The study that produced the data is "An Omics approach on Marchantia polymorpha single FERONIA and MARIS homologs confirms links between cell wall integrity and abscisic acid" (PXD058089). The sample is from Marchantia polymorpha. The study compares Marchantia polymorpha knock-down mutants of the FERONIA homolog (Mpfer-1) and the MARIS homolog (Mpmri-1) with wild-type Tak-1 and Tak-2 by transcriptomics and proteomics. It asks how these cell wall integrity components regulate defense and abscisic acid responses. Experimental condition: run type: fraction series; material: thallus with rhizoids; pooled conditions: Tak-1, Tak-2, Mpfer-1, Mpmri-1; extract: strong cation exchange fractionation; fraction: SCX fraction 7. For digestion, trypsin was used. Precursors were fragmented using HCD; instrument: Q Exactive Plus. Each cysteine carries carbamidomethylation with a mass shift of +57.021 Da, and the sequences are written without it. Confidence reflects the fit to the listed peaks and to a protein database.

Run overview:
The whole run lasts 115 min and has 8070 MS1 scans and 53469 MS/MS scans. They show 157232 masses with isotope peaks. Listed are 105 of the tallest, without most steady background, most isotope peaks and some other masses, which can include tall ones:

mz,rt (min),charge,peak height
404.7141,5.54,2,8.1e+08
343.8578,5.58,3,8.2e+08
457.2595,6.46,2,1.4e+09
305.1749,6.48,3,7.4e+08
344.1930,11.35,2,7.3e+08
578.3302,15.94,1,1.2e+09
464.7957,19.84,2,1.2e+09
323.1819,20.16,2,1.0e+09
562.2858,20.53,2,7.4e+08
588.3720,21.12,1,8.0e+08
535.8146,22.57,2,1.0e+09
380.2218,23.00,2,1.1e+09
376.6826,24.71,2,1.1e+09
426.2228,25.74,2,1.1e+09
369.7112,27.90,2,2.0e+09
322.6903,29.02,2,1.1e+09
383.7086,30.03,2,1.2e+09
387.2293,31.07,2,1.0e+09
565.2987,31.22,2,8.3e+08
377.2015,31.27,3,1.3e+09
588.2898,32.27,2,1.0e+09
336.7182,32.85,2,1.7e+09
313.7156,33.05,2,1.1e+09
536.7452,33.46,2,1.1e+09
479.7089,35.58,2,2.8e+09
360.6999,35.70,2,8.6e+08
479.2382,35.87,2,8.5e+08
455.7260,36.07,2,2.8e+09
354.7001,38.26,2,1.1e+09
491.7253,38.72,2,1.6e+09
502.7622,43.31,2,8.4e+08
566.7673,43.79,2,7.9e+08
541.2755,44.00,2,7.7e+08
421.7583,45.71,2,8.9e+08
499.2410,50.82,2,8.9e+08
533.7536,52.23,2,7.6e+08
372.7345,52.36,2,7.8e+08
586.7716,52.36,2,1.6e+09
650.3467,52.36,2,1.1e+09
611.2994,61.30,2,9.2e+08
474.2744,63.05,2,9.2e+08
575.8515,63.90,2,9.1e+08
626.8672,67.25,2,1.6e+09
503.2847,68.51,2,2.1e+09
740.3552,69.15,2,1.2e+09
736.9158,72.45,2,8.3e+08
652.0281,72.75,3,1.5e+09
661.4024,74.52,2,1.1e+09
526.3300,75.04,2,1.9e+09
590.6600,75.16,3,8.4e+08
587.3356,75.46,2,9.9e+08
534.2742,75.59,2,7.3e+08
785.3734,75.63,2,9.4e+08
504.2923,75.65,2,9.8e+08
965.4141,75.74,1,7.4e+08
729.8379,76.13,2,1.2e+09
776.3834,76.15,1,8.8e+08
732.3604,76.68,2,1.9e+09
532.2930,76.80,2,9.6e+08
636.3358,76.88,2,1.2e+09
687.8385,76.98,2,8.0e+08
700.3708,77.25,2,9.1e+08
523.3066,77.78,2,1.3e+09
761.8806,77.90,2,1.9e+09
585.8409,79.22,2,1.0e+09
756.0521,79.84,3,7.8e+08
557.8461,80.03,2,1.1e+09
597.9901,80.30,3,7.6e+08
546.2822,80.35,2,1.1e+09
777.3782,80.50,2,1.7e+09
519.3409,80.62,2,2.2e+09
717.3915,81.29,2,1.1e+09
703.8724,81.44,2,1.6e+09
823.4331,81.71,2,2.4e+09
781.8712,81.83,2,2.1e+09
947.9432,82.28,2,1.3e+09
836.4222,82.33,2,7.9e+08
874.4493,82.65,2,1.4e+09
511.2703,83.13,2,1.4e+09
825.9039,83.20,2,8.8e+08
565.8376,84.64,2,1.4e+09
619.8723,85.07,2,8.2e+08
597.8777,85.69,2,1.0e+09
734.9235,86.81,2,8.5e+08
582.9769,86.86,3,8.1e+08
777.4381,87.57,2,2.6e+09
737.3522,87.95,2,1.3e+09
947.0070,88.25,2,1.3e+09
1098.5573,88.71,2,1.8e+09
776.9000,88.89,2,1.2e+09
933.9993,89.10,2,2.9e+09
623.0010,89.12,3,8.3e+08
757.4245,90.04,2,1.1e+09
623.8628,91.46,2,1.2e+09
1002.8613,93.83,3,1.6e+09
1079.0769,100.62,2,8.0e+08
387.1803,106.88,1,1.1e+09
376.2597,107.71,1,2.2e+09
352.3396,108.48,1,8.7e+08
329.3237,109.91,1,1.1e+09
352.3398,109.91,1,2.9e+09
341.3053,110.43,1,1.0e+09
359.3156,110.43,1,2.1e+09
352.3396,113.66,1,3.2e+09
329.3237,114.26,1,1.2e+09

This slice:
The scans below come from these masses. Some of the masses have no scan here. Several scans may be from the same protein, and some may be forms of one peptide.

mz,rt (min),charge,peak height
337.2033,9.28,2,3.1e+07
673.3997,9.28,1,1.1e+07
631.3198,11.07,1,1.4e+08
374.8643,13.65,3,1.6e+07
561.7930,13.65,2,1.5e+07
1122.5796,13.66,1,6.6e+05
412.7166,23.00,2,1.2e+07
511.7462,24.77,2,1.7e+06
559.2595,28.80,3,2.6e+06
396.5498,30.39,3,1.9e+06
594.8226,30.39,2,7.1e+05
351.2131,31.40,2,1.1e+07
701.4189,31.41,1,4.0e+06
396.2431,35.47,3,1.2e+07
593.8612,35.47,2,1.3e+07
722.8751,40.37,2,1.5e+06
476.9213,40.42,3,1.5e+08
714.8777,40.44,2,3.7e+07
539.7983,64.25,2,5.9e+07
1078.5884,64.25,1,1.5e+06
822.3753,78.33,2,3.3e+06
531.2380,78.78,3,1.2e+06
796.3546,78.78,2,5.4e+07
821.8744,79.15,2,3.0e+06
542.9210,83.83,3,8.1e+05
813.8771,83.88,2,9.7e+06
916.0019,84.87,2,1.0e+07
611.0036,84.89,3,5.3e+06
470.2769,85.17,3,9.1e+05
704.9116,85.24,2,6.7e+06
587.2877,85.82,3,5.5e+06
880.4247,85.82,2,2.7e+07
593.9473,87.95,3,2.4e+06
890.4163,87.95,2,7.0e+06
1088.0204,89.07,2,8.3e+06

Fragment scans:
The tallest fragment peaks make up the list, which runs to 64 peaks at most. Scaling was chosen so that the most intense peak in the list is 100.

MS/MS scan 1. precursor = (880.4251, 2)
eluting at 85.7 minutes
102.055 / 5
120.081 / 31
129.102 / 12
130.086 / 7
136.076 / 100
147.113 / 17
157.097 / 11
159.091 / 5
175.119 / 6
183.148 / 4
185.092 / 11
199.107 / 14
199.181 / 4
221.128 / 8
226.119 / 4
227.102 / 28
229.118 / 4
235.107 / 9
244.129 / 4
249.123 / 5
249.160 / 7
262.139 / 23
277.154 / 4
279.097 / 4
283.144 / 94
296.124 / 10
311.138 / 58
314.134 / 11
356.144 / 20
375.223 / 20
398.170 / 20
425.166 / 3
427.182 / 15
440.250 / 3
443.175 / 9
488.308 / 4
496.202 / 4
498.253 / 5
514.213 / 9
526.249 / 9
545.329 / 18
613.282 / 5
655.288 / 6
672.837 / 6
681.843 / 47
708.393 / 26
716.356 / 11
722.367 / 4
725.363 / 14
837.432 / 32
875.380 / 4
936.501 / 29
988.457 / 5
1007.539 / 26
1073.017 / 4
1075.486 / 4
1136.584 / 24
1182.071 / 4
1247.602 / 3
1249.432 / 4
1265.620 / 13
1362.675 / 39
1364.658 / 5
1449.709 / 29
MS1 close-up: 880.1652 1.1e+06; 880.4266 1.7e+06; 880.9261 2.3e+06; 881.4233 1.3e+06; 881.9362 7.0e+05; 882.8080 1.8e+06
Fragment annotation: 147.113 -> y(1) +K; 262.139 -> y(2) +D; 375.223 -> y(3) +I; 488.308 -> y(4) +I; 545.329 -> y(5) +G; 708.393 -> y(6) +Y; 837.432 -> y(7) +E; 936.501 -> y(8) +V; 1007.539 -> y(9) +A; 1136.584 -> y(10) +E; 1265.620 -> y(11) +E; 1362.675 -> y(12) +P; 681.843 -> y(12) 2+; 1449.709 -> y(13) +S; 725.363 -> y(13) 2+; 311.138 -> b(2) +YF; 398.170 -> b(3) +S; 129.102 -> y(1)-H2O; 130.086 -> y(1)-NH3; 244.129 -> y(2)-H2O; 1247.602 -> y(11)-H2O; 672.837 -> y(12)-H2O 2+; 716.356 -> y(13)-H2O 2+; 283.144 -> a(2); 157.097 -> internal SP-CO; 185.092 -> internal SP; 199.107 -> internal PE-CO; 227.102 -> internal PE; 229.118 -> internal VE; 235.107 -> internal FS; 296.124 -> internal SPE-H2O; 314.134 -> internal SPE; 356.144 -> internal PEE; 427.182 -> internal PEEA; 443.175 -> internal SPEE; 526.249 -> internal PEEAV; 655.288 -> internal PEEAVE; 102.055 -> imm. E; 120.081 -> imm. F; 136.076 -> imm. Y
Assignment: YFSPEEAVEYGIIDK
ID confidence: secure, 99%
Source protein: ATP-dependent Clp protease proteolytic subunit (Mp_7g03170, A0AAF6BVM4)

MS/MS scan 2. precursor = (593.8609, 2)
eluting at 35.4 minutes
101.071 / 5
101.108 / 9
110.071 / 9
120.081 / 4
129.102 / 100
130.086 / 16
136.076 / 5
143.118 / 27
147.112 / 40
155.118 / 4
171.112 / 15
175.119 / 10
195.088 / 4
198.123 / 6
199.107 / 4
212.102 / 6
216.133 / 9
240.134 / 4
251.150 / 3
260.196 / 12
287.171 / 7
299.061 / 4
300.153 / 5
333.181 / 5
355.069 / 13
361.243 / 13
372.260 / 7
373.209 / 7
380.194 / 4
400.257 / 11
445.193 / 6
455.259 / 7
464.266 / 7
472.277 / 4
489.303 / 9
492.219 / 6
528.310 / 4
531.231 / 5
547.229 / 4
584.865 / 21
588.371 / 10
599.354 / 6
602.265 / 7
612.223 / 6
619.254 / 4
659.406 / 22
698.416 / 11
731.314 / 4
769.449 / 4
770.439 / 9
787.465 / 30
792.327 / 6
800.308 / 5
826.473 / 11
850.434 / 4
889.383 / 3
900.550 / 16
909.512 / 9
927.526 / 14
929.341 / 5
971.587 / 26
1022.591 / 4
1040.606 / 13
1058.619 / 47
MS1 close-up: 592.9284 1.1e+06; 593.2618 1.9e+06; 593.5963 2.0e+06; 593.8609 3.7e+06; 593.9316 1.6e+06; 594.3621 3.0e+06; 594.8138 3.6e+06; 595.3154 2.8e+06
Fragment annotation: 147.112 -> y(1) +K; 260.196 -> y(2) +I; 361.243 -> y(3) +T; 489.303 -> y(4) +Q; 588.371 -> y(5) +V; 659.406 -> y(6) +A; 787.465 -> y(7) +Q; 900.550 -> y(8) +I; 971.587 -> y(9) +A; 1058.619 -> y(10) +S; 216.133 -> b(2) +KS; 287.171 -> b(3) +A; 400.257 -> b(4) +I; 528.310 -> b(5) +Q; 599.354 -> b(6) +A; 698.416 -> b(7) +V; 826.473 -> b(8) +Q; 927.526 -> b(9) +T; 464.266 -> b(9) 2+; 1040.606 -> b(10) +I; 129.102 -> y(1)-H2O; 130.086 -> y(1)-NH3; 472.277 -> y(4)-NH3; 769.449 -> y(7)-H2O; 770.439 -> y(7)-NH3; 198.123 -> b(2)-H2O; 199.107 -> b(2)-NH3; 909.512 -> b(9)-H2O; 455.259 -> b(9)-H2O 2+; 1022.591 -> b(10)-H2O; 101.108 -> a(1); 372.260 -> a(4); 143.118 -> internal AV-CO; 171.112 -> internal AV; 101.071 -> imm. Q
Assignment: KSAIQAVQTIK
ID confidence: secure, 99%
Source protein: monodehydroascorbate reductase (NADH) (AXG93_773s1090, A0A176W9S5)

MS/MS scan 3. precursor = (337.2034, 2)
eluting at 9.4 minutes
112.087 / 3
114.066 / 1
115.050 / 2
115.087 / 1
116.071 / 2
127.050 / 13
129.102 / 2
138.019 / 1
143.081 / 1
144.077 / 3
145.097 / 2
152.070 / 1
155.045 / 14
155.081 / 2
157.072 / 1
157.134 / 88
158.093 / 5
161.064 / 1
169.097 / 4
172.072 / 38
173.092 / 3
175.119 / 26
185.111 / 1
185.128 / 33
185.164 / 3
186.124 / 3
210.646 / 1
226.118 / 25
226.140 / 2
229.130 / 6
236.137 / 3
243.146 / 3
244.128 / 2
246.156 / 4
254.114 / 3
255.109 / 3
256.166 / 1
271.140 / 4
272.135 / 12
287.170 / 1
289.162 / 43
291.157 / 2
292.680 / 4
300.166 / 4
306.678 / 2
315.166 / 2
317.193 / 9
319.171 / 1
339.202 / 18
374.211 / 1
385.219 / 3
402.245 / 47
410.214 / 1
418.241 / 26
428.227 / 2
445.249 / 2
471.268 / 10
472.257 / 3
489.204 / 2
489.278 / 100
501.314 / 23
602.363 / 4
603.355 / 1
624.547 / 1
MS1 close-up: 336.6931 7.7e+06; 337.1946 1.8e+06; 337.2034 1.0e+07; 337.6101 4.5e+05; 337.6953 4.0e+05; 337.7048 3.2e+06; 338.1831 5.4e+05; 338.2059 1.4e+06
Fragment annotation: 175.119 -> y(1) +R; 246.156 -> y(2) +A; 317.193 -> y(3) +A; 418.241 -> y(4) +T; 489.278 -> y(5) +A; 602.363 -> y(6) +L; 185.128 -> b(2) +AL; 256.166 -> b(3) +A; 158.093 -> y(1)-NH3; 229.130 -> y(2)-NH3; 300.166 -> y(3)-NH3; 471.268 -> y(5)-H2O; 236.137 -> y(5)-H2O 2+; 292.680 -> y(6)-H2O 2+; 339.202 -> b(4)-H2O; 157.134 -> a(2); 115.087 -> internal AA-CO; 143.081 -> internal AA; 145.097 -> internal AT-CO; 155.081 -> internal AT-H2O; 173.092 -> internal AT; 226.118 -> internal ATA-H2O; 244.128 -> internal ATA; 315.166 -> internal ATAA; 112.087 -> imm. R-NH3
Assignment: ALATAAR
ID confidence: secure, 99%
Source protein: monodehydroascorbate reductase (NADH) (AXG93_773s1090, A0A176W9S5)

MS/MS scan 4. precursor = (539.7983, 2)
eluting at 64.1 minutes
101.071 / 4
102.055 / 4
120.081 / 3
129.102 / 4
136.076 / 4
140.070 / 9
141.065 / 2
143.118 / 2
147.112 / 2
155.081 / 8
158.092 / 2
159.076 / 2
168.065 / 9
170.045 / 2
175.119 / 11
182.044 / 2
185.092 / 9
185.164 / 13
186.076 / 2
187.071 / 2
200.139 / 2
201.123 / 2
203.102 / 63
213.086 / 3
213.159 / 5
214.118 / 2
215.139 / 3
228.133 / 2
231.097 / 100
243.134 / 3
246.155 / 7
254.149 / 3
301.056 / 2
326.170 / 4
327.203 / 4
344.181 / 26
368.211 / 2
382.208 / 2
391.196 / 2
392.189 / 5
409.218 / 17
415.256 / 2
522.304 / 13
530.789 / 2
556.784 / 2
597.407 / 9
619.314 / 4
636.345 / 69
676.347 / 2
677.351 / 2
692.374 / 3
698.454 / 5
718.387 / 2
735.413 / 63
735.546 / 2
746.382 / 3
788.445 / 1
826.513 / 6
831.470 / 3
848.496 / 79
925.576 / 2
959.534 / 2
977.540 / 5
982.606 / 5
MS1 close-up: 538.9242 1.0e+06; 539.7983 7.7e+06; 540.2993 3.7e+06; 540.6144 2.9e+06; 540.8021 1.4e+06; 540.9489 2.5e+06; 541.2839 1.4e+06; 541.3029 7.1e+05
Fragment annotation: 175.119 -> y(1) +R; 246.155 -> y(2) +A; 409.218 -> y(3) +Y; 522.304 -> y(4) +L; 636.345 -> y(5) +N; 735.413 -> y(6) +V; 368.211 -> y(6) 2+; 848.496 -> y(7) +L; 977.540 -> y(8) +E; 231.097 -> b(2) +TE; 344.181 -> b(3) +L; 158.092 -> y(1)-NH3; 392.189 -> y(3)-NH3; 619.314 -> y(5)-NH3; 718.387 -> y(6)-NH3; 831.470 -> y(7)-NH3; 959.534 -> y(8)-H2O; 213.086 -> b(2)-H2O; 326.170 -> b(3)-H2O; 203.102 -> a(2); 530.789 -> parent-H2O 2+; 185.164 -> internal LV-CO; 200.139 -> internal NL-CO; 213.159 -> internal LV; 214.118 -> internal VN; 215.139 -> internal EL-CO; 228.133 -> internal NL; 243.134 -> internal EL; 327.203 -> internal LVN; 391.196 -> internal NLY; 102.055 -> imm. E; 136.076 -> imm. Y
Assignment: TELVNLYAR
ID confidence: secure, 99%
Source protein: ATP-dependent Clp protease proteolytic subunit (Mp_7g03170, A0AAF6BVM4)

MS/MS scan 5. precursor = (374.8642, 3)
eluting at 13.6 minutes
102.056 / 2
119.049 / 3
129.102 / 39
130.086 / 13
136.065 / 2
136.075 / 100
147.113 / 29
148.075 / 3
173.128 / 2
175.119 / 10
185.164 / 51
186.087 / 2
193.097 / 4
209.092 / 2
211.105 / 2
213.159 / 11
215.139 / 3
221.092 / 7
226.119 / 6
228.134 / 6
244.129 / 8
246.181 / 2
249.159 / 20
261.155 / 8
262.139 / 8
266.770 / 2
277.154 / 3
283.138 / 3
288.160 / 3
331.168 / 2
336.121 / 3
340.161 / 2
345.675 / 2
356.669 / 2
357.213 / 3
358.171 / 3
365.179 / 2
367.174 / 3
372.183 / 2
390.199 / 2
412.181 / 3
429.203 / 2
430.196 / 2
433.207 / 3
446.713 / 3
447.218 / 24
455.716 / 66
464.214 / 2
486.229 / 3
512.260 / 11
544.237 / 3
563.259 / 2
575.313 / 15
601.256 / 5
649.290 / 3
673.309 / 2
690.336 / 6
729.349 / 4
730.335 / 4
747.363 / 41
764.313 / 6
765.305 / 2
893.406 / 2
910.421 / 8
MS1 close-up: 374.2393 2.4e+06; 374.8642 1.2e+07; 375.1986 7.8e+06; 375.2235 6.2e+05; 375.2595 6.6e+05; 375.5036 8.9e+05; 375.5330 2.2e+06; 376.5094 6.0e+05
Fragment annotation: 147.113 -> y(1) +K; 262.139 -> y(2) +D; 390.199 -> y(3) +Q; 447.218 -> y(4) +G; 575.313 -> y(5) +K; 288.160 -> y(5) 2+; 690.336 -> y(6) +D; 345.675 -> y(6) 2+; 747.363 -> y(7) +G; 910.421 -> y(8) +Y; 455.716 -> y(8) 2+; 512.260 -> y(9) 2+ +L; 213.159 -> b(2) +VL; 129.102 -> y(1)-H2O; 130.086 -> y(1)-NH3; 244.129 -> y(2)-H2O; 372.183 -> y(3)-H2O; 429.203 -> y(4)-H2O; 430.196 -> y(4)-NH3; 673.309 -> y(6)-NH3; 729.349 -> y(7)-H2O; 730.335 -> y(7)-NH3; 365.179 -> y(7)-H2O 2+; 893.406 -> y(8)-NH3; 446.713 -> y(8)-H2O 2+; 185.164 -> a(2); 186.087 -> internal GQ; 193.097 -> internal YG-CO; 221.092 -> internal YG; 249.159 -> internal LY-CO; 277.154 -> internal LY; 336.121 -> internal YGD; 358.171 -> internal GDKG; 464.214 -> internal YGDK; 136.075 -> imm. Y
Assignment: VLYGDKGQDK
ID confidence: secure, 99%
Source protein: ATP-dependent Clp protease proteolytic subunit (Mp_7g03170, A0AAF6BVM4)

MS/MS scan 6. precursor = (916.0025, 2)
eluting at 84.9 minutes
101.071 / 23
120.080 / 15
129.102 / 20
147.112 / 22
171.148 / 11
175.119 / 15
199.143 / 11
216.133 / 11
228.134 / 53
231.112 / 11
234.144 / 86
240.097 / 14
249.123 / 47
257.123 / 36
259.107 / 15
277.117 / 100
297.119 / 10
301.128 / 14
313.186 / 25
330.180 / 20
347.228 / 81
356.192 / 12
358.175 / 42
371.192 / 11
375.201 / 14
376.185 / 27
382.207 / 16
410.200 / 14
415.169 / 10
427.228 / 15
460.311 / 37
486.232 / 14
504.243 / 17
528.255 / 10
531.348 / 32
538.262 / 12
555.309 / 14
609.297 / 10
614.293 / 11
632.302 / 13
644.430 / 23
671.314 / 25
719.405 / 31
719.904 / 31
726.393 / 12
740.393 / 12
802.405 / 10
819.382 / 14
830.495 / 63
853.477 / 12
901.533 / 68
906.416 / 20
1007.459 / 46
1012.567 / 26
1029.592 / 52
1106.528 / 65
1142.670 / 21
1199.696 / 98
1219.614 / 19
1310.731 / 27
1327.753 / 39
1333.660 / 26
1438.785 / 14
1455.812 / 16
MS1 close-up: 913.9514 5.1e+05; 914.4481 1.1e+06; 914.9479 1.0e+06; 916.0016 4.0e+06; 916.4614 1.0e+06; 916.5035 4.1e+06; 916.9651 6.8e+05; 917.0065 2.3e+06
Fragment annotation: 147.112 -> y(1) +K; 234.144 -> y(2) +S; 347.228 -> y(3) +I; 460.311 -> y(4) +I; 531.348 -> y(5) +A; 644.430 -> y(6) +L; 830.495 -> y(8) +GE; 901.533 -> y(9) +A; 1029.592 -> y(10) +Q; 1142.670 -> y(11) +L; 1199.696 -> y(12) +G; 1327.753 -> y(13) +Q; 1455.812 -> y(14) +Q; 277.117 -> b(2) +EF; 376.185 -> b(3) +V; 504.243 -> b(4) +Q; 632.302 -> b(5) +Q; 802.405 -> b(7) +GL; 129.102 -> y(1)-H2O; 216.133 -> y(2)-H2O; 1012.567 -> y(10)-NH3; 1310.731 -> y(13)-NH3; 1438.785 -> y(14)-NH3; 719.405 -> y(14)-H2O 2+; 259.107 -> b(2)-H2O; 358.175 -> b(3)-H2O; 486.232 -> b(4)-H2O; 614.293 -> b(5)-H2O; 671.314 -> b(6)-H2O; 249.123 -> a(2); 228.134 -> internal VQ; 257.123 -> internal QQ; 356.192 -> internal VQQ; 371.192 -> internal AGEL; 375.201 -> internal FVQ; 427.228 -> internal QQGL; 101.071 -> imm. Q; 120.080 -> imm. F; 719.904 -> y(14)-H2O 2+ iso1
Assignment: EFVQQGLQAGELAIISK
ID confidence: secure, 99%
Source protein: monodehydroascorbate reductase (NADH) (AXG93_773s1090, A0A176W9S5)
Looks chimeric with: VVNWNIVTSGLTEEDR (2+, m/z 916.46): 175.119 -> y(1); 199.143 -> b(2); 313.186 -> b(3); 726.393 -> b(6); 819.382 -> y(7); 906.416 -> y(8); 1007.459 -> y(9); 1106.528 -> y(10); 1219.614 -> y(11); 1333.660 -> y(12)

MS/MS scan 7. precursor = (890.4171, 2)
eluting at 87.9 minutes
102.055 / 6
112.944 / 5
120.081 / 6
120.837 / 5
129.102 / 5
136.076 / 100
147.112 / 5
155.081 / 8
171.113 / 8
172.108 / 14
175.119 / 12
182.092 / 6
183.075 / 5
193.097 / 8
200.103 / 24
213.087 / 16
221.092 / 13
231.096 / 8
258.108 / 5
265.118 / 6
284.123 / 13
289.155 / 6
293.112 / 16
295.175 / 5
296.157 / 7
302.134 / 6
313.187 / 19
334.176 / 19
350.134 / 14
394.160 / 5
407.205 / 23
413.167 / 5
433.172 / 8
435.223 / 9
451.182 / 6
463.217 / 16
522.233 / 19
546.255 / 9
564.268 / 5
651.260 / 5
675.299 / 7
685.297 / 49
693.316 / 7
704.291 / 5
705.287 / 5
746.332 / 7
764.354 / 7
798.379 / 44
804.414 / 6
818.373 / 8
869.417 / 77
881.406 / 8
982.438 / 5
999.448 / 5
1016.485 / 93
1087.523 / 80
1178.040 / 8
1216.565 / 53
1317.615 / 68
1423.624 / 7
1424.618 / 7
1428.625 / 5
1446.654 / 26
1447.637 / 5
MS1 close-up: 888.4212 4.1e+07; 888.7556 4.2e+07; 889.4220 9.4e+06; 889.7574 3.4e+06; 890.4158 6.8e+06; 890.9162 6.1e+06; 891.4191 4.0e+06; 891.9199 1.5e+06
Fragment annotation: 175.119 -> y(1) +R; 407.205 -> y(3) +TM; 522.233 -> y(4) +D; 685.297 -> y(5) +Y; 798.379 -> y(6) +I; 869.417 -> y(7) +A; 1016.485 -> y(8) +F; 1087.523 -> y(9) +A; 1216.565 -> y(10) +E; 1317.615 -> y(11) +T; 1446.654 -> y(12) +E; 171.113 -> b(2) +LG; 334.176 -> b(3) +Y; 463.217 -> b(4) +E; 564.268 -> b(5) +T; 546.255 -> b(5)-H2O; 675.299 -> b(6)-H2O; 746.332 -> b(7)-H2O; 435.223 -> a(4); 881.406 -> parent-H2O 2+; 193.097 -> internal GY-CO; 213.087 -> internal ET-H2O; 221.092 -> internal GY; 231.096 -> internal ET; 265.118 -> internal YE-CO; 284.123 -> internal TEA-H2O; 293.112 -> internal YE; 302.134 -> internal TEA; 350.134 -> internal GYE; 394.160 -> internal YET; 451.182 -> internal GYET; 102.055 -> imm. E; 120.081 -> imm. F; 136.076 -> imm. Y
Assignment: LGYETEAFAIYDTMR
ID confidence: secure, 99%
Source protein: ATP-dependent Clp protease proteolytic subunit (Mp_7g03170, A0AAF6BVM4)

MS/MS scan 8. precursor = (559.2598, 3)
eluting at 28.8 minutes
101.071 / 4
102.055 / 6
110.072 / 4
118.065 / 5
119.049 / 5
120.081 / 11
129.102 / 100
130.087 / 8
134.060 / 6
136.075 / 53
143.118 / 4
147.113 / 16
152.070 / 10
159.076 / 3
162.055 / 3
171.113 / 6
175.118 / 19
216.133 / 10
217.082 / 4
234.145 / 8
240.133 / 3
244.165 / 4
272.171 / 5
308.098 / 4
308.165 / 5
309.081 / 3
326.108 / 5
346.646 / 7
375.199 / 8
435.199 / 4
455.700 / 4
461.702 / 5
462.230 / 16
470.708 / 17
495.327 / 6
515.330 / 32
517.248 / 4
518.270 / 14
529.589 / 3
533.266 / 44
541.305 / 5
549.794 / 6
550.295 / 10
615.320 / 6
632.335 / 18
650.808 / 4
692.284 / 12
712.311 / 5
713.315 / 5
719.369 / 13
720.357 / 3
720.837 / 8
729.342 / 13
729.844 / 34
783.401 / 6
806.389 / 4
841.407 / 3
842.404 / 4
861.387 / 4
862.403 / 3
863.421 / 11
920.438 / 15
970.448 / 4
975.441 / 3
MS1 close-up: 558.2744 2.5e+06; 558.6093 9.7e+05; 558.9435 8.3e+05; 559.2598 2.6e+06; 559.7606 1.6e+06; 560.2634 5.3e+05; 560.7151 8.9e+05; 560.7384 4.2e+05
Fragment annotation: 147.113 -> y(1) +K; 435.199 -> y(3) +CQ; 692.284 -> y(5) +PC; 346.646 -> y(5) 2+; 518.270 -> b(5); 615.320 -> b(6) +P; 308.165 -> b(6) 2+; 783.401 -> b(8) +PA; 129.102 -> y(1)-H2O; 130.087 -> y(1)-NH3; 272.171 -> a(3); 101.071 -> imm. Q; 120.081 -> imm. F
Assignment: KGNAFPPANSPCCQK
ID confidence: probable, 90%
Source protein: Bifunctional inhibitor/plant lipid transfer protein/seed storage helical domain-containing protein (AXG93_1762s1010, A0A176WAJ7)

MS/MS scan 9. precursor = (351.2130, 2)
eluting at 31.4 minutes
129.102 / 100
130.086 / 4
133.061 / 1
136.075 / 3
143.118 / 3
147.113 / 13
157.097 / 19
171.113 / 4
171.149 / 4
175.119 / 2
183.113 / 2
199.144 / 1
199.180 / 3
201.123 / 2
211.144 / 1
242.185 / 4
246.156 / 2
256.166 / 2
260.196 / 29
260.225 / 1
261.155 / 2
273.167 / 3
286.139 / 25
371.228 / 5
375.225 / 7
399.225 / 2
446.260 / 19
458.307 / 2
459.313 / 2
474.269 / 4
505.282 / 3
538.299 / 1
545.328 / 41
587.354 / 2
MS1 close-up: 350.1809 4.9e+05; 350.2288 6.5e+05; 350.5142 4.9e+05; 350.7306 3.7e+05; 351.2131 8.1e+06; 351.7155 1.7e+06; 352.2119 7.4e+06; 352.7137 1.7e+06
Fragment annotation: 147.113 -> y(1) +K; 260.196 -> y(2) +L; 375.225 -> y(3) +D; 446.260 -> y(4) +A; 545.328 -> y(5) +V; 273.167 -> y(5) 2+; 157.097 -> b(2) +GV; 256.166 -> b(3) +V; 130.086 -> y(1)-NH3; 242.185 -> y(2)-H2O; 129.102 -> a(2); 143.118 -> internal VA-CO; 171.113 -> internal VA; 171.149 -> internal VV-CO; 199.144 -> internal VV; 286.139 -> internal VAD; 399.225 -> internal VADL
Assignment: GVVADLK
ID confidence: secure, 99%
Source protein: ATP-dependent Clp protease proteolytic subunit (Mp_7g03170, A0AAF6BVM4)

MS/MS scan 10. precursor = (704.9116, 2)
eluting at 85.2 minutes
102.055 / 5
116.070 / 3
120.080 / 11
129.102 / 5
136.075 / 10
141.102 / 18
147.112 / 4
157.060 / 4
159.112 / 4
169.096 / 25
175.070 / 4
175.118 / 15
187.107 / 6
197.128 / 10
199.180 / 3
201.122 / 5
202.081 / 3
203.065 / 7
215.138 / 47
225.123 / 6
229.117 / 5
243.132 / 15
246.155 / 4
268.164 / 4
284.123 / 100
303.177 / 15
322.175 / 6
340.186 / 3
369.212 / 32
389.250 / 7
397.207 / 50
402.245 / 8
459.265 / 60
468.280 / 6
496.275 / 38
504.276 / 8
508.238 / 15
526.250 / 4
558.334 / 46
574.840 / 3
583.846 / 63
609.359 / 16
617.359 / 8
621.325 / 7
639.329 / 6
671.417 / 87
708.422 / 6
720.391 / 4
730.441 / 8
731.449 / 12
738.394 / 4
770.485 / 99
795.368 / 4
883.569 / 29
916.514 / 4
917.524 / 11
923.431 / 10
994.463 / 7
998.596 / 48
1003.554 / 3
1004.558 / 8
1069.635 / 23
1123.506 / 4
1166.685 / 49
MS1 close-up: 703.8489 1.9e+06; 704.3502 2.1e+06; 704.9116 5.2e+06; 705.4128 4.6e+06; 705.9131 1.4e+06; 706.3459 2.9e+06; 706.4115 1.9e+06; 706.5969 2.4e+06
Fragment annotation: 175.118 -> y(1) +R; 246.155 -> y(2) +A; 303.177 -> y(3) +G; 402.245 -> y(4) +V; 459.265 -> y(5) +G; 558.334 -> y(6) +V; 671.417 -> y(7) +I; 770.485 -> y(8) +V; 883.569 -> y(9) +I; 998.596 -> y(10) +D; 1069.635 -> y(11) +A; 1166.685 -> y(12) +P; 583.846 -> y(12) 2+; 243.132 -> b(2) +EL; 340.186 -> b(3) +P; 526.250 -> b(5) +AD; 639.329 -> b(6) +I; 738.394 -> b(7) +V; 574.840 -> y(12)-H2O 2+; 225.123 -> b(2)-H2O; 322.175 -> b(3)-H2O; 508.238 -> b(5)-H2O; 621.325 -> b(6)-H2O; 720.391 -> b(7)-H2O; 102.055 -> a(1); 215.138 -> a(2); 141.102 -> internal PA-CO; 169.096 -> internal PA; 201.122 -> internal DI-CO; 229.117 -> internal DI; 284.123 -> internal PAD; 397.207 -> internal LPAD; 496.275 -> internal PADIV; 609.359 -> internal PADIVI
Assignment: ELPADIVIVGVGAR
ID confidence: secure, 99%
Source protein: monodehydroascorbate reductase (NADH) (AXG93_773s1090, A0A176W9S5)

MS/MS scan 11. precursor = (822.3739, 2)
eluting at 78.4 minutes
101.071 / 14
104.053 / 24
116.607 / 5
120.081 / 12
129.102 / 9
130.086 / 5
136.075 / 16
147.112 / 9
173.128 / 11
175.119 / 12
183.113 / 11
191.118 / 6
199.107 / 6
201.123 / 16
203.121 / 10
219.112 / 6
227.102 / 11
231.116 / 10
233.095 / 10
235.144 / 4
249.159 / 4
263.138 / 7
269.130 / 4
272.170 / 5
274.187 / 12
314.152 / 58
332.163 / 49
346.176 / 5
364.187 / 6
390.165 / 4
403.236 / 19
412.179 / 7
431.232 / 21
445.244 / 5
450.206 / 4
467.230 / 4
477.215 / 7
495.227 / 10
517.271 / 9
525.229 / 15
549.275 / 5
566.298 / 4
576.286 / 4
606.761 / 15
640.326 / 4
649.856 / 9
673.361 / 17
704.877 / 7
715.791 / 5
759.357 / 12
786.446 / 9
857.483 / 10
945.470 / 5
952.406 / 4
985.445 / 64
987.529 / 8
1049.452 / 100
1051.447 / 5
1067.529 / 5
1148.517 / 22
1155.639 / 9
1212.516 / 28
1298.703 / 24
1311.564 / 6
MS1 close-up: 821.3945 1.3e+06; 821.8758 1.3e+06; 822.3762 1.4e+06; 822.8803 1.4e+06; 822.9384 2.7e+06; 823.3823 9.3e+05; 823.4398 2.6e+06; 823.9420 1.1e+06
Fragment annotation: 175.119 -> y(1) +R; 272.170 -> y(2) +P; 412.179 -> y(6) 2+; 952.406 -> y(7) +E; 1049.452 -> y(8) +P; 525.229 -> y(8) 2+; 1212.516 -> y(9) +Y; 606.761 -> y(9) 2+; 201.123 -> b(2) +VT; 332.163 -> b(3) +M; 431.232 -> b(4) +V; 759.357 -> y(6)-CH4SO; 1148.517 -> y(9)-CH4SO; 183.113 -> b(2)-H2O; 314.152 -> b(3)-H2O; 576.286 -> b(5)-H2O; 173.128 -> a(2); 403.236 -> a(4); 199.107 -> internal PE-CO; 203.121 -> internal MV-CO; 227.102 -> internal PE; 231.116 -> internal MV; 233.095 -> internal TM; 235.144 -> internal VY-CO; 263.138 -> internal VY; 390.165 -> internal YPE; 495.227 -> internal TMVY; 104.053 -> imm. M; 120.081 -> imm. F; 136.075 -> imm. Y
Assignment: VTMVYPEPFCM(ox)PR with an M+1 precursor
ID confidence: probable, 95%
Source protein: monodehydroascorbate reductase (NADH) (AXG93_773s1090, A0A176W9S5)

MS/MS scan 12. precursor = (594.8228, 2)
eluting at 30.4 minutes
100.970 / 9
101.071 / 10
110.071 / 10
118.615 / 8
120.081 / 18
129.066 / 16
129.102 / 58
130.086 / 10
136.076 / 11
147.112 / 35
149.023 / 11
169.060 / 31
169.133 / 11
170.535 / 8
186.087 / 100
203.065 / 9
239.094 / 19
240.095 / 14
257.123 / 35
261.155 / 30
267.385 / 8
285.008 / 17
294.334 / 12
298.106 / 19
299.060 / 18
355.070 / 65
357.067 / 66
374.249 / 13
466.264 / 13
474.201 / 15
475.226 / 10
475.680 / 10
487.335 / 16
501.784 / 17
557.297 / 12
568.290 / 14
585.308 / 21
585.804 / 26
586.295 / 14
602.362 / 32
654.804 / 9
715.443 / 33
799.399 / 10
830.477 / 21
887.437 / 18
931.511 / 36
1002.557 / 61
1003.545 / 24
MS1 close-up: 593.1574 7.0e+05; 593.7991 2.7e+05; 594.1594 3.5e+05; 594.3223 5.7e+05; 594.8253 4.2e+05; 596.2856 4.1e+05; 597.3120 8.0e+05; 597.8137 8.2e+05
Fragment annotation: 147.112 -> y(1) +K; 374.249 -> y(3) +AR; 487.335 -> y(4) +I; 602.362 -> y(5) +D; 715.443 -> y(6) +I; 830.477 -> y(7) +D; 931.511 -> y(8) +T; 466.264 -> y(8) 2+; 1002.557 -> y(9) +A; 501.784 -> y(9) 2+; 186.087 -> b(2) +GQ; 257.123 -> b(3) +A; 129.102 -> y(1)-H2O; 130.086 -> y(1)-NH3; 557.297 -> y(10)-NH3 2+; 169.060 -> b(2)-NH3; 240.095 -> b(3)-NH3; 585.804 -> parent-NH3 2+; 101.071 -> imm. Q
Assignment: GQATDIDIARK with an M+1 precursor
ID confidence: secure, 99%
Source protein: ATP-dependent Clp protease proteolytic subunit (Mp_7g03170, A0AAF6BVM4)

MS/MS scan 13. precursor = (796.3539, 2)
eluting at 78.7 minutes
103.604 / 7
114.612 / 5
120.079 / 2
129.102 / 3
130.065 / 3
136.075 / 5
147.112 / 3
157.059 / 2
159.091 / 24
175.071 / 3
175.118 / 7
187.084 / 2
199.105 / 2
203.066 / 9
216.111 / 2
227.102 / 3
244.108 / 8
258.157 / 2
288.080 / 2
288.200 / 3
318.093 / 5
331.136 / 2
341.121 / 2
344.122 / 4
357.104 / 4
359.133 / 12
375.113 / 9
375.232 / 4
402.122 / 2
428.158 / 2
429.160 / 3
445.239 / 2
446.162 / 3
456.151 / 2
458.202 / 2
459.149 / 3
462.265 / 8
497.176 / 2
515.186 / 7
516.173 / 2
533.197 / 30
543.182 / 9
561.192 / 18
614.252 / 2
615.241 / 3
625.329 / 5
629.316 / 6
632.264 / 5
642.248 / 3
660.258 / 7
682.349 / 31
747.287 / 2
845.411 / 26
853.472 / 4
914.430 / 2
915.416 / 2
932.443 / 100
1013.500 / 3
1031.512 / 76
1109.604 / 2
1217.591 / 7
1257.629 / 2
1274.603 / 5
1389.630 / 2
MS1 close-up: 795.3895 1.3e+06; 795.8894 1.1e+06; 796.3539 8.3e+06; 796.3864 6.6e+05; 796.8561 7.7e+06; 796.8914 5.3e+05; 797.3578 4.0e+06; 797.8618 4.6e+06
Fragment annotation: 175.118 -> y(1) +R; 288.200 -> y(2) +L; 375.232 -> y(3) +S; 462.265 -> y(4) +S; 625.329 -> y(5) +Y; 682.349 -> y(6) +G; 845.411 -> y(7) +Y; 932.443 -> y(8) +S; 1031.512 -> y(9) +V; 1217.591 -> y(10) +W; 1274.603 -> y(11) +G; 1389.630 -> y(12) +D; 203.066 -> b(2) +SD; 318.093 -> b(3) +D; 375.113 -> b(4) +G; 561.192 -> b(5) +W; 660.258 -> b(6) +V; 747.287 -> b(7) +S; 445.239 -> y(4)-NH3; 914.430 -> y(8)-H2O; 915.416 -> y(8)-NH3; 1013.500 -> y(9)-H2O; 357.104 -> b(4)-H2O; 543.182 -> b(5)-H2O; 642.248 -> b(6)-H2O; 175.071 -> a(2); 533.197 -> a(5); 632.264 -> a(6); 216.111 -> internal GW-CO; 244.108 -> internal GW; 288.080 -> internal DDG; 359.133 -> internal DGW; 458.202 -> internal DGWV; 136.075 -> imm. Y; 159.091 -> imm. W
Assignment: SDDGWVSYGYSSLR
ID confidence: secure, 99%
Source protein: protein-serine/threonine phosphatase (Mp_4g00910, A0AAF6B506)

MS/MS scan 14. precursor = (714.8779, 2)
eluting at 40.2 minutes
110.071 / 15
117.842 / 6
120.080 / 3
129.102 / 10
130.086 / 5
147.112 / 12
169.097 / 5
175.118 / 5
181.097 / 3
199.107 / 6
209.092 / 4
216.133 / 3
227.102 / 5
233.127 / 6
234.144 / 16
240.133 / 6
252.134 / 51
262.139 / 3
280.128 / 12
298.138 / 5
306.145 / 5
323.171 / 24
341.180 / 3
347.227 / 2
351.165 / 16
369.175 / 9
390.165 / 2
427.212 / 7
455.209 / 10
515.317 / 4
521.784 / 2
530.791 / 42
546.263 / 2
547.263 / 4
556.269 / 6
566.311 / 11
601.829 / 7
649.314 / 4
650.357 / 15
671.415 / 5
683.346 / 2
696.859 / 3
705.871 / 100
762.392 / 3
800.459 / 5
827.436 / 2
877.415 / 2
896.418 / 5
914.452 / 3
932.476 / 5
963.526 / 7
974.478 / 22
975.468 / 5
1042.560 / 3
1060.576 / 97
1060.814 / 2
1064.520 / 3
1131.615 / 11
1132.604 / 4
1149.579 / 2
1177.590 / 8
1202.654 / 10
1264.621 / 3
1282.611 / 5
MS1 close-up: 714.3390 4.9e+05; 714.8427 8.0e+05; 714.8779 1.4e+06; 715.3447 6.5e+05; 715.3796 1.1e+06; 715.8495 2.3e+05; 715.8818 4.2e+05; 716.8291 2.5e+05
Fragment annotation: 147.112 -> y(1) +K; 234.144 -> y(2) +S; 347.227 -> y(3) +L; 515.317 -> y(5) +PA; 671.415 -> y(6) +R; 800.459 -> y(7) +E; 963.526 -> y(8) +Y; 1060.576 -> y(9) +P; 530.791 -> y(9) 2+; 1131.615 -> y(10) +A; 566.311 -> y(10) 2+; 1202.654 -> y(11) +A; 601.829 -> y(11) 2+; 650.357 -> y(12) 2+ +P; 227.102 -> b(2) +EP; 298.138 -> b(3) +A; 369.175 -> b(4) +A; 129.102 -> y(1)-H2O; 130.086 -> y(1)-NH3; 216.133 -> y(2)-H2O; 1042.560 -> y(9)-H2O; 521.784 -> y(9)-H2O 2+; 209.092 -> b(2)-H2O; 280.128 -> b(3)-H2O; 351.165 -> b(4)-H2O; 896.418 -> b(8)-H2O; 1064.520 -> b(10)-H2O; 1177.590 -> b(11)-H2O; 1264.621 -> b(12)-H2O; 199.107 -> a(2); 341.180 -> a(4); 705.871 -> parent-H2O 2+; 169.097 -> internal PA; 240.133 -> internal PAA; 390.165 -> internal PYE; 546.263 -> internal PYER
Assignment: EPAAPYERPALSK
ID confidence: secure, 99%
Source protein: monodehydroascorbate reductase (NADH) (AXG93_773s1090, A0A176W9S5)

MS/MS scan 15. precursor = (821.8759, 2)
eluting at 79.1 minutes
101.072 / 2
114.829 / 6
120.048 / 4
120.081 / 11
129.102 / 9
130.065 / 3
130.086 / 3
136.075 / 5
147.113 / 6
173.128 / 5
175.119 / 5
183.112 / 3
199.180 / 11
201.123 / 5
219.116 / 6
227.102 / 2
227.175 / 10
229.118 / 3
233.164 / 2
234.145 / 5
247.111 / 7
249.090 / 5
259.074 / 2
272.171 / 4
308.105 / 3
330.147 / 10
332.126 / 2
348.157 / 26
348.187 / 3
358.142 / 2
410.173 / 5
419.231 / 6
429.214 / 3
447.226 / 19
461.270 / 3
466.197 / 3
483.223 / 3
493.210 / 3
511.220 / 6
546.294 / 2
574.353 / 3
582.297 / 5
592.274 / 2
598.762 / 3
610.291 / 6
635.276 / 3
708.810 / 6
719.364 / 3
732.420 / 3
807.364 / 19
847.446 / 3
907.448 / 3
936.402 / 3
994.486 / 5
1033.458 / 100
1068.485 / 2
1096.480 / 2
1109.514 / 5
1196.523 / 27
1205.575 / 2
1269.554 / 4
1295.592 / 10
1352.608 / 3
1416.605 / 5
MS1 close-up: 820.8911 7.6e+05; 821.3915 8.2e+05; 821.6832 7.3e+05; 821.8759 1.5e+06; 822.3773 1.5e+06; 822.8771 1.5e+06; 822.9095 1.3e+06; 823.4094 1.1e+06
Fragment annotation: 175.119 -> y(1) +R; 272.171 -> y(2) +P; 807.364 -> y(6); 936.402 -> y(7) +E; 1033.458 -> y(8) +P; 1196.523 -> y(9) +Y; 598.762 -> y(9) 2+; 1295.592 -> y(10) +V; 201.123 -> b(2) +VT; 348.157 -> b(3) +M(ox); 447.226 -> b(4) +V; 610.291 -> b(5) +Y; 183.112 -> b(2)-H2O; 330.147 -> b(3)-H2O; 429.214 -> b(4)-H2O; 546.294 -> b(5)-CH4SO; 592.274 -> b(5)-H2O; 173.128 -> a(2); 419.231 -> a(4); 582.297 -> a(5); 219.116 -> internal M(ox)V-CO; 227.102 -> internal PE; 247.111 -> internal M(ox)V; 249.090 -> internal TM(ox); 308.105 -> internal FC; 410.173 -> internal M(ox)VY; 511.220 -> internal TM(ox)VY; 120.081 -> imm. F; 136.075 -> imm. Y
Assignment: VTM(ox)VYPEPFCMPR
ID confidence: secure, 99%
Source protein: monodehydroascorbate reductase (NADH) (AXG93_773s1090, A0A176W9S5)

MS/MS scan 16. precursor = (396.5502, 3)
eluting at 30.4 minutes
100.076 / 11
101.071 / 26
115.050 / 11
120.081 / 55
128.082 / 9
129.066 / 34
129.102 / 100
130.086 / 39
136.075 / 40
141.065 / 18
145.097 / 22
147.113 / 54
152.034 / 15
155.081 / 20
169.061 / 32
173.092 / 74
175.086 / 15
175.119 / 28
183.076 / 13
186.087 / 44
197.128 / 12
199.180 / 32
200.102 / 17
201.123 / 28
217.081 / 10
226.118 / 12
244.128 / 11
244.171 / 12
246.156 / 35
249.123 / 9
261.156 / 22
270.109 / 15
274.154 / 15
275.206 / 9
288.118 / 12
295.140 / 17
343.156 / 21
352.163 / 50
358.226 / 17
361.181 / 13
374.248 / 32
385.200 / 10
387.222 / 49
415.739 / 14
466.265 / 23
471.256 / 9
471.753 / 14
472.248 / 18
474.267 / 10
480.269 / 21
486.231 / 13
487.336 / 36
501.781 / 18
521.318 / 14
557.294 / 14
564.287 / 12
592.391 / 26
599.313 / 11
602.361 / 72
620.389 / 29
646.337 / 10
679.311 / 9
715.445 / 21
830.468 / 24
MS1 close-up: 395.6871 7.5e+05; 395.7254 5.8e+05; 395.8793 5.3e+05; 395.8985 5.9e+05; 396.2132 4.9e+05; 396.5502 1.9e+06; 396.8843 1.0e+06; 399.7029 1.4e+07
Fragment annotation: 147.113 -> y(1) +K; 374.248 -> y(3) +AR; 487.336 -> y(4) +I; 244.171 -> y(4) 2+; 602.361 -> y(5) +D; 715.445 -> y(6) +I; 358.226 -> y(6) 2+; 830.468 -> y(7) +D; 415.739 -> y(7) 2+; 466.265 -> y(8) 2+ +T; 501.781 -> y(9) 2+ +A; 186.087 -> b(2) +GQ; 129.102 -> y(1)-H2O; 130.086 -> y(1)-NH3; 557.294 -> y(10)-NH3 2+; 169.061 -> b(2)-NH3; 270.109 -> internal ATD-H2O; 288.118 -> internal ATD; 101.071 -> imm. Q
Assignment: GQATDIDIARK
ID confidence: secure, 99%
Source protein: ATP-dependent Clp protease proteolytic subunit (Mp_7g03170, A0AAF6BVM4)

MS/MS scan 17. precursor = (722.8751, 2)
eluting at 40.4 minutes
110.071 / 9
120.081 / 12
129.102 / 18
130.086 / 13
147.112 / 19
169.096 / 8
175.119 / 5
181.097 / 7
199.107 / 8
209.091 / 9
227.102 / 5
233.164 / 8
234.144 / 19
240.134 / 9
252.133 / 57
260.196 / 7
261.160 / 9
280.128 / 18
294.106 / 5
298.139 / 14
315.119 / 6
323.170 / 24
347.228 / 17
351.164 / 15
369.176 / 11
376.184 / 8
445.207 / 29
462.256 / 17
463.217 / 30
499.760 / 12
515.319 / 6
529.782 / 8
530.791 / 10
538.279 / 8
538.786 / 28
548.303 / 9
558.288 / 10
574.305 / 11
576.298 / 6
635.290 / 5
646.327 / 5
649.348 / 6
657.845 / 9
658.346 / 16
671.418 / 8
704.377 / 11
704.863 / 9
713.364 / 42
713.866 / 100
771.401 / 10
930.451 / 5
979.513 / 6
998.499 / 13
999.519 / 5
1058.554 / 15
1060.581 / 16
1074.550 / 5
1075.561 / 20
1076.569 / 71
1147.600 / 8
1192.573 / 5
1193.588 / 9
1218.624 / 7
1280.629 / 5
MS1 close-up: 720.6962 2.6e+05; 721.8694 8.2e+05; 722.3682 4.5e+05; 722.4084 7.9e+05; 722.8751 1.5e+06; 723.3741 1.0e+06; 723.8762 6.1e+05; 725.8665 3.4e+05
Fragment annotation: 147.112 -> y(1) +K; 234.144 -> y(2) +S; 347.228 -> y(3) +L; 515.319 -> y(5) +PA; 671.418 -> y(6) +R; 1076.569 -> y(9) +P(ox)YE; 538.786 -> y(9) 2+; 1147.600 -> y(10) +A; 574.305 -> y(10) 2+; 658.346 -> y(12) 2+ +PA; 227.102 -> b(2) +EP; 298.139 -> b(3) +A; 369.176 -> b(4) +A; 129.102 -> y(1)-H2O; 130.086 -> y(1)-NH3; 1058.554 -> y(9)-H2O; 529.782 -> y(9)-H2O 2+; 649.348 -> y(12)-H2O 2+; 209.091 -> b(2)-H2O; 280.128 -> b(3)-H2O; 351.164 -> b(4)-H2O; 1193.588 -> b(11)-H2O; 1280.629 -> b(12)-H2O; 199.107 -> a(2); 713.866 -> parent-H2O 2+; 169.096 -> internal PA; 240.134 -> internal PAA
Assignment: EPAAP(ox)YERPALSK
ID confidence: uncertain, 45%
Source protein: monodehydroascorbate reductase (NADH) (AXG93_773s1090, A0A176W9S5), if the peptide is right

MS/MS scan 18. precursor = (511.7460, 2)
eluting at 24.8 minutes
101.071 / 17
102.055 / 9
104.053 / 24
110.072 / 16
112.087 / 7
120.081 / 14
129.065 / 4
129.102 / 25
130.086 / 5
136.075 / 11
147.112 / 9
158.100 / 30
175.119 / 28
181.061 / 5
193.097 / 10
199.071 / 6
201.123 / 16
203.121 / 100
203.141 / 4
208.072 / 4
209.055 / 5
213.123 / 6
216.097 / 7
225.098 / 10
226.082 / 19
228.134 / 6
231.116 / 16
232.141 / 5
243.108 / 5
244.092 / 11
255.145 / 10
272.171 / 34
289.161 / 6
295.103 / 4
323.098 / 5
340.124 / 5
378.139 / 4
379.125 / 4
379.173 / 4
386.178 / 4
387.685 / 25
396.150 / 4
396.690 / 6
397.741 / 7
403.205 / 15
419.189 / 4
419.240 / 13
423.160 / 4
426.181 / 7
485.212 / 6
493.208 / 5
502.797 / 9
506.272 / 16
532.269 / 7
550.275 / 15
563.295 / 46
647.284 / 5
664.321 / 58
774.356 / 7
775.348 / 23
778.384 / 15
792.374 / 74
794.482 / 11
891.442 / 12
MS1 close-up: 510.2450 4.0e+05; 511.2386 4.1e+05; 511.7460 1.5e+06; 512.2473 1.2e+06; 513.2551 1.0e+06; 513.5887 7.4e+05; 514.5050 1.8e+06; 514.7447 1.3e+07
Fragment annotation: 175.119 -> y(1) +R; 289.161 -> y(2) +N; 403.205 -> y(3) +N; 550.275 -> y(4) +F; 664.321 -> y(5) +N; 792.374 -> y(6) +Q; 396.690 -> y(6) 2+; 891.442 -> y(7) +V; 231.116 -> b(2) +MV; 386.178 -> y(3)-NH3; 647.284 -> y(5)-NH3; 775.348 -> y(6)-NH3; 203.121 -> a(2); 228.134 -> internal VQ; 243.108 -> internal QN; 101.071 -> imm. Q; 104.053 -> imm. M; 112.087 -> imm. R-NH3; 120.081 -> imm. F
Assignment: MVQNFNNR
ID confidence: secure, 99%
Source protein: ATP synthase mitochondrial F1 complex assembly factor 1 (AXG93_146s1220, A0A176WAA3)

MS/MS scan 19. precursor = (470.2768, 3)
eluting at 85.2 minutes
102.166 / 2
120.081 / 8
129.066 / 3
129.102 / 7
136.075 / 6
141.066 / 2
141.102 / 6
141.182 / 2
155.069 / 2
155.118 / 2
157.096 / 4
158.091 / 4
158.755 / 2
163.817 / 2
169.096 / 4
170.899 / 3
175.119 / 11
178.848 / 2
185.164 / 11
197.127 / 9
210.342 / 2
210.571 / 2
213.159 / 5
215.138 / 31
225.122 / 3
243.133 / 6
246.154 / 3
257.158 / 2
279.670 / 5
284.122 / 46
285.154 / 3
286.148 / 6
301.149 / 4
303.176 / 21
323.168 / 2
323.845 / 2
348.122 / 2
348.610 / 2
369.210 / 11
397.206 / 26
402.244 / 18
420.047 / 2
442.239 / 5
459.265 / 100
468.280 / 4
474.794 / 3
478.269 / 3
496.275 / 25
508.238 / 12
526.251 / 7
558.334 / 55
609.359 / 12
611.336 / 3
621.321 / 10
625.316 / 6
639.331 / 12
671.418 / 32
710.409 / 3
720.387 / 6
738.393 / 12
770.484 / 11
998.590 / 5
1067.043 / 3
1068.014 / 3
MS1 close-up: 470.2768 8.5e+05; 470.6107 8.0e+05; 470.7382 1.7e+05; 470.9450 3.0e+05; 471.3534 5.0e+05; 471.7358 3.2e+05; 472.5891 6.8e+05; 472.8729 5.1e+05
Same neutral mass as scan 10, in a different charge state and at about the same time. Recurring here: scan 10's y(2), y(3), y(4), y(5), y(6), y(7), y(8) and y(10).
Fragment annotation: 175.119 -> y(1) +R; 246.154 -> y(2) +A; 303.176 -> y(3) +G; 402.244 -> y(4) +V; 459.265 -> y(5) +G; 558.334 -> y(6) +V; 279.670 -> y(6) 2+; 671.418 -> y(7) +I; 770.484 -> y(8) +V; 998.590 -> y(10) +DI; 243.133 -> b(2) +EL; 526.251 -> b(5) +PAD; 639.331 -> b(6) +I; 738.393 -> b(7) +V; 158.091 -> y(1)-NH3; 286.148 -> y(3)-NH3; 442.239 -> y(5)-NH3; 225.122 -> b(2)-H2O; 508.238 -> b(5)-H2O; 621.321 -> b(6)-H2O; 720.387 -> b(7)-H2O; 215.138 -> a(2); 611.336 -> a(6); 710.409 -> a(7); 129.066 -> internal GA; 129.102 -> internal VG-CO; 141.102 -> internal PA-CO; 157.096 -> internal VG; 169.096 -> internal PA; 185.164 -> internal IV-CO; 213.159 -> internal IV; 284.122 -> internal PAD; 285.154 -> internal GVGA; 397.206 -> internal LPAD; 496.275 -> internal PADIV; 609.359 -> internal PADIVI
Assignment: ELPADIVIVGVGAR
ID confidence: secure, 99%
Source protein: monodehydroascorbate reductase (NADH) (AXG93_773s1090, A0A176W9S5)

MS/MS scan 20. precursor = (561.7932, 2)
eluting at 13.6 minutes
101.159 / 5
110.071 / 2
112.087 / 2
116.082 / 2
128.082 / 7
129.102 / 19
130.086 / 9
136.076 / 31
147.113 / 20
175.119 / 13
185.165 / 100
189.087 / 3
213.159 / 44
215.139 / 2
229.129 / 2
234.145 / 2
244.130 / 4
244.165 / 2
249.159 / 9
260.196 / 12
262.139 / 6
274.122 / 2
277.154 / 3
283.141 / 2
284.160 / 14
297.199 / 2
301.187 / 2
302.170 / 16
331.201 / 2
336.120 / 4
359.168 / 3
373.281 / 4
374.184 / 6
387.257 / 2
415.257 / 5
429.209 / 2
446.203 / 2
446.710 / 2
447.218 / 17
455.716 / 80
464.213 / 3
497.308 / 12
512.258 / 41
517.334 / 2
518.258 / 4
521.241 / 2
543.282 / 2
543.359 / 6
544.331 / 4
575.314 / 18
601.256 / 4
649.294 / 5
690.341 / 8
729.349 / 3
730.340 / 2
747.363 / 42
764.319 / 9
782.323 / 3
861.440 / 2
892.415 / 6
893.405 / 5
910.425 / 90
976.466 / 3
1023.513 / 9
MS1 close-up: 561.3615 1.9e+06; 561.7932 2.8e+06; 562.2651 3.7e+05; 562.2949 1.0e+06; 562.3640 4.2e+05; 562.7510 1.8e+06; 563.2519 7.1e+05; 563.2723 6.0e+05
The same neutral mass as scan 5, at another charge and at about the same time. Shared peaks include scan 5's y(2), y(4), y(5), y(6), y(7), y(8), y(8) 2+ and y(9) 2+.
Fragment annotation: 147.113 -> y(1) +K; 262.139 -> y(2) +D; 447.218 -> y(4) +GQ; 575.314 -> y(5) +K; 690.341 -> y(6) +D; 747.363 -> y(7) +G; 374.184 -> y(7) 2+; 910.425 -> y(8) +Y; 455.716 -> y(8) 2+; 1023.513 -> y(9) +L; 512.258 -> y(9) 2+; 213.159 -> b(2) +VL; 861.440 -> b(8); 976.466 -> b(9) +D; 129.102 -> y(1)-H2O; 130.086 -> y(1)-NH3; 244.130 -> y(2)-H2O; 429.209 -> y(4)-H2O; 729.349 -> y(7)-H2O; 730.340 -> y(7)-NH3; 892.415 -> y(8)-H2O; 893.405 -> y(8)-NH3; 446.710 -> y(8)-H2O 2+; 185.165 -> a(2); 249.159 -> internal LY-CO; 277.154 -> internal LY; 336.120 -> internal YGD; 464.213 -> internal YGDK; 136.076 -> imm. Y
Assignment: VLYGDKGQDK
ID confidence: secure, 99%
Source protein: ATP-dependent Clp protease proteolytic subunit (Mp_7g03170, A0AAF6BVM4)

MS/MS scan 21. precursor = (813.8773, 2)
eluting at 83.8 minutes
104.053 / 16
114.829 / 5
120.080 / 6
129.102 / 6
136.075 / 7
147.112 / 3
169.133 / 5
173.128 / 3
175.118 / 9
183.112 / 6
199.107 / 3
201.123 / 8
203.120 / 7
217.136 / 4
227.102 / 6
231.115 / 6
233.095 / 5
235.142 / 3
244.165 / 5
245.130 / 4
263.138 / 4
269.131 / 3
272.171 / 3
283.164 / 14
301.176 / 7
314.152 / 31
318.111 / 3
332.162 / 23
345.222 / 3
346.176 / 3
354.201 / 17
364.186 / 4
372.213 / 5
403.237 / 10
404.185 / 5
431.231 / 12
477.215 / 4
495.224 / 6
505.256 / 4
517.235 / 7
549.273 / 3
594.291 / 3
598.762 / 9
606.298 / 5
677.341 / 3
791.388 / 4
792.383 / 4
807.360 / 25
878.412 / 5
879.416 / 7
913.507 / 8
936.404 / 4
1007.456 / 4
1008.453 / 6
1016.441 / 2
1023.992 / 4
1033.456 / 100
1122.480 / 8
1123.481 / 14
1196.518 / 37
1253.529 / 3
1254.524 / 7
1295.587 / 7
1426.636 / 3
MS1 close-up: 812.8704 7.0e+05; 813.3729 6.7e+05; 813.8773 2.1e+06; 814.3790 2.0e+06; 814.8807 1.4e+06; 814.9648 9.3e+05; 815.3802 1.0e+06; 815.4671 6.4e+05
Compared with scan 15, the neutral mass is about 16.00 Da lighter. Recurring here: that scan's y(1), y(2), y(6), y(7), y(8), y(9), y(9) 2+ and y(10). Moved by the same mass: scan 15's b(3) to 332.162, b(4) to 431.231, b(5) to 594.291.
Fragment annotation: 175.118 -> y(1) +R; 272.171 -> y(2) +P; 807.360 -> y(6); 404.185 -> y(6) 2+; 936.404 -> y(7) +E; 1033.456 -> y(8) +P; 517.235 -> y(8) 2+; 1196.518 -> y(9) +Y; 598.762 -> y(9) 2+; 1295.587 -> y(10) +V; 1426.636 -> y(11) +M; 201.123 -> b(2) +VT; 332.162 -> b(3) +M; 431.231 -> b(4) +V; 594.291 -> b(5) +Y; 183.112 -> b(2)-H2O; 314.152 -> b(3)-H2O; 173.128 -> a(2); 403.237 -> a(4); 199.107 -> internal PE-CO; 203.120 -> internal MV-CO; 227.102 -> internal PE; 231.115 -> internal MV; 233.095 -> internal TM; 235.142 -> internal VY-CO; 263.138 -> internal VY; 495.224 -> internal TMVY; 104.053 -> imm. M; 120.080 -> imm. F; 136.075 -> imm. Y
Assignment: VTMVYPEPFCMPR
ID confidence: secure, 99%
Source protein: monodehydroascorbate reductase (NADH) (AXG93_773s1090, A0A176W9S5)

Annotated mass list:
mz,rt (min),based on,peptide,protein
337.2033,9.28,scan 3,ALATAAR,monodehydroascorbate reductase (NADH) (A0A176W9S5)
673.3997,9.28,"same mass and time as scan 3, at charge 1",ALATAAR,monodehydroascorbate reductase (NADH) (A0A176W9S5)
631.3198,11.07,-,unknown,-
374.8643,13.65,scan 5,VLYGDKGQDK,ATP-dependent Clp protease proteolytic subunit (A0AAF6BVM4)
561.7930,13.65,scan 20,VLYGDKGQDK,ATP-dependent Clp protease proteolytic subunit (A0AAF6BVM4)
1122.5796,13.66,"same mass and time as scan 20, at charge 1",VLYGDKGQDK,ATP-dependent Clp protease proteolytic subunit (A0AAF6BVM4)
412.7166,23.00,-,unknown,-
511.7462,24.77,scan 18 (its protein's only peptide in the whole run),MVQNFNNR,ATP synthase mitochondrial F1 complex assembly factor 1 (A0A176WAA3) (rests on one peptide)
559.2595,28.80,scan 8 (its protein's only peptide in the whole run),KGNAFPPANSPCCQK,Bifunctional inhibitor/plant lipid transfer protein/seed storage helical domain-containing protein (A0A176WAJ7) (rests on one peptide)
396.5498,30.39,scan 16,GQATDIDIARK,ATP-dependent Clp protease proteolytic subunit (A0AAF6BVM4)
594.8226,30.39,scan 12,GQATDIDIARK with an M+1 precursor,ATP-dependent Clp protease proteolytic subunit (A0AAF6BVM4)
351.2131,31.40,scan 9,GVVADLK,ATP-dependent Clp protease proteolytic subunit (A0AAF6BVM4)
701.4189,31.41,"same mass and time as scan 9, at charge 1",GVVADLK,ATP-dependent Clp protease proteolytic subunit (A0AAF6BVM4)
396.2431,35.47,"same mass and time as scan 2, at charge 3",KSAIQAVQTIK,monodehydroascorbate reductase (NADH) (A0A176W9S5)
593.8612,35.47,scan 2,KSAIQAVQTIK,monodehydroascorbate reductase (NADH) (A0A176W9S5)
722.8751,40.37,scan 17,EPAAP(ox)YERPALSK (only a guess),"monodehydroascorbate reductase (NADH) (A0A176W9S5), if the peptide is right"
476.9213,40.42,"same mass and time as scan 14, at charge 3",EPAAPYERPALSK,monodehydroascorbate reductase (NADH) (A0A176W9S5)
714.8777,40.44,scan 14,EPAAPYERPALSK,monodehydroascorbate reductase (NADH) (A0A176W9S5)
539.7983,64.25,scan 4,TELVNLYAR,ATP-dependent Clp protease proteolytic subunit (A0AAF6BVM4)
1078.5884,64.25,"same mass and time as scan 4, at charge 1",TELVNLYAR,ATP-dependent Clp protease proteolytic subunit (A0AAF6BVM4)
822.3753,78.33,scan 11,VTMVYPEPFCM(ox)PR with an M+1 precursor,monodehydroascorbate reductase (NADH) (A0A176W9S5)
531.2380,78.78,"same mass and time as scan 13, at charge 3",SDDGWVSYGYSSLR,protein-serine/threonine phosphatase (A0AAF6B506)
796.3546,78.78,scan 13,SDDGWVSYGYSSLR,protein-serine/threonine phosphatase (A0AAF6B506)
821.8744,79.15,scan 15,VTM(ox)VYPEPFCMPR,monodehydroascorbate reductase (NADH) (A0A176W9S5)
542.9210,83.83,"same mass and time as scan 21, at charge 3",VTMVYPEPFCMPR,monodehydroascorbate reductase (NADH) (A0A176W9S5)
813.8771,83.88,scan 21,VTMVYPEPFCMPR,monodehydroascorbate reductase (NADH) (A0A176W9S5)
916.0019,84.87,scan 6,EFVQQGLQAGELAIISK,monodehydroascorbate reductase (NADH) (A0A176W9S5)
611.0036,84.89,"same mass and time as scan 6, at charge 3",EFVQQGLQAGELAIISK,monodehydroascorbate reductase (NADH) (A0A176W9S5)
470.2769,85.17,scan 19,ELPADIVIVGVGAR,monodehydroascorbate reductase (NADH) (A0A176W9S5)
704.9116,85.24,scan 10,ELPADIVIVGVGAR,monodehydroascorbate reductase (NADH) (A0A176W9S5)
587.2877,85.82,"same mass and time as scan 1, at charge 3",YFSPEEAVEYGIIDK,ATP-dependent Clp protease proteolytic subunit (A0AAF6BVM4)
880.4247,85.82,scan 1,YFSPEEAVEYGIIDK,ATP-dependent Clp protease proteolytic subunit (A0AAF6BVM4)
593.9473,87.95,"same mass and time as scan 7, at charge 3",LGYETEAFAIYDTMR,ATP-dependent Clp protease proteolytic subunit (A0AAF6BVM4)
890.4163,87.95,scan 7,LGYETEAFAIYDTMR,ATP-dependent Clp protease proteolytic subunit (A0AAF6BVM4)
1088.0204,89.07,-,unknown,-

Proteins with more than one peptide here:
- Scans 1, 4, 5, 7, 9, 12, 16 and 20: 6 peptides of ATP-dependent Clp protease proteolytic subunit (Mp_7g03170, A0AAF6BVM4). These scans cover residues 169-183, 232-242, 249-257 and 275-306 of its 311 residues.
- Scans 2, 3, 6, 10, 11, 14, 15, 19 and 21: 6 peptides of monodehydroascorbate reductase (NADH) (AXG93_773s1090, A0A176W9S5). These scans cover residues 23-52, 189-201, 249-262, 320-330 and 406-412 of its 456 residues. Scan 17 may belong here too.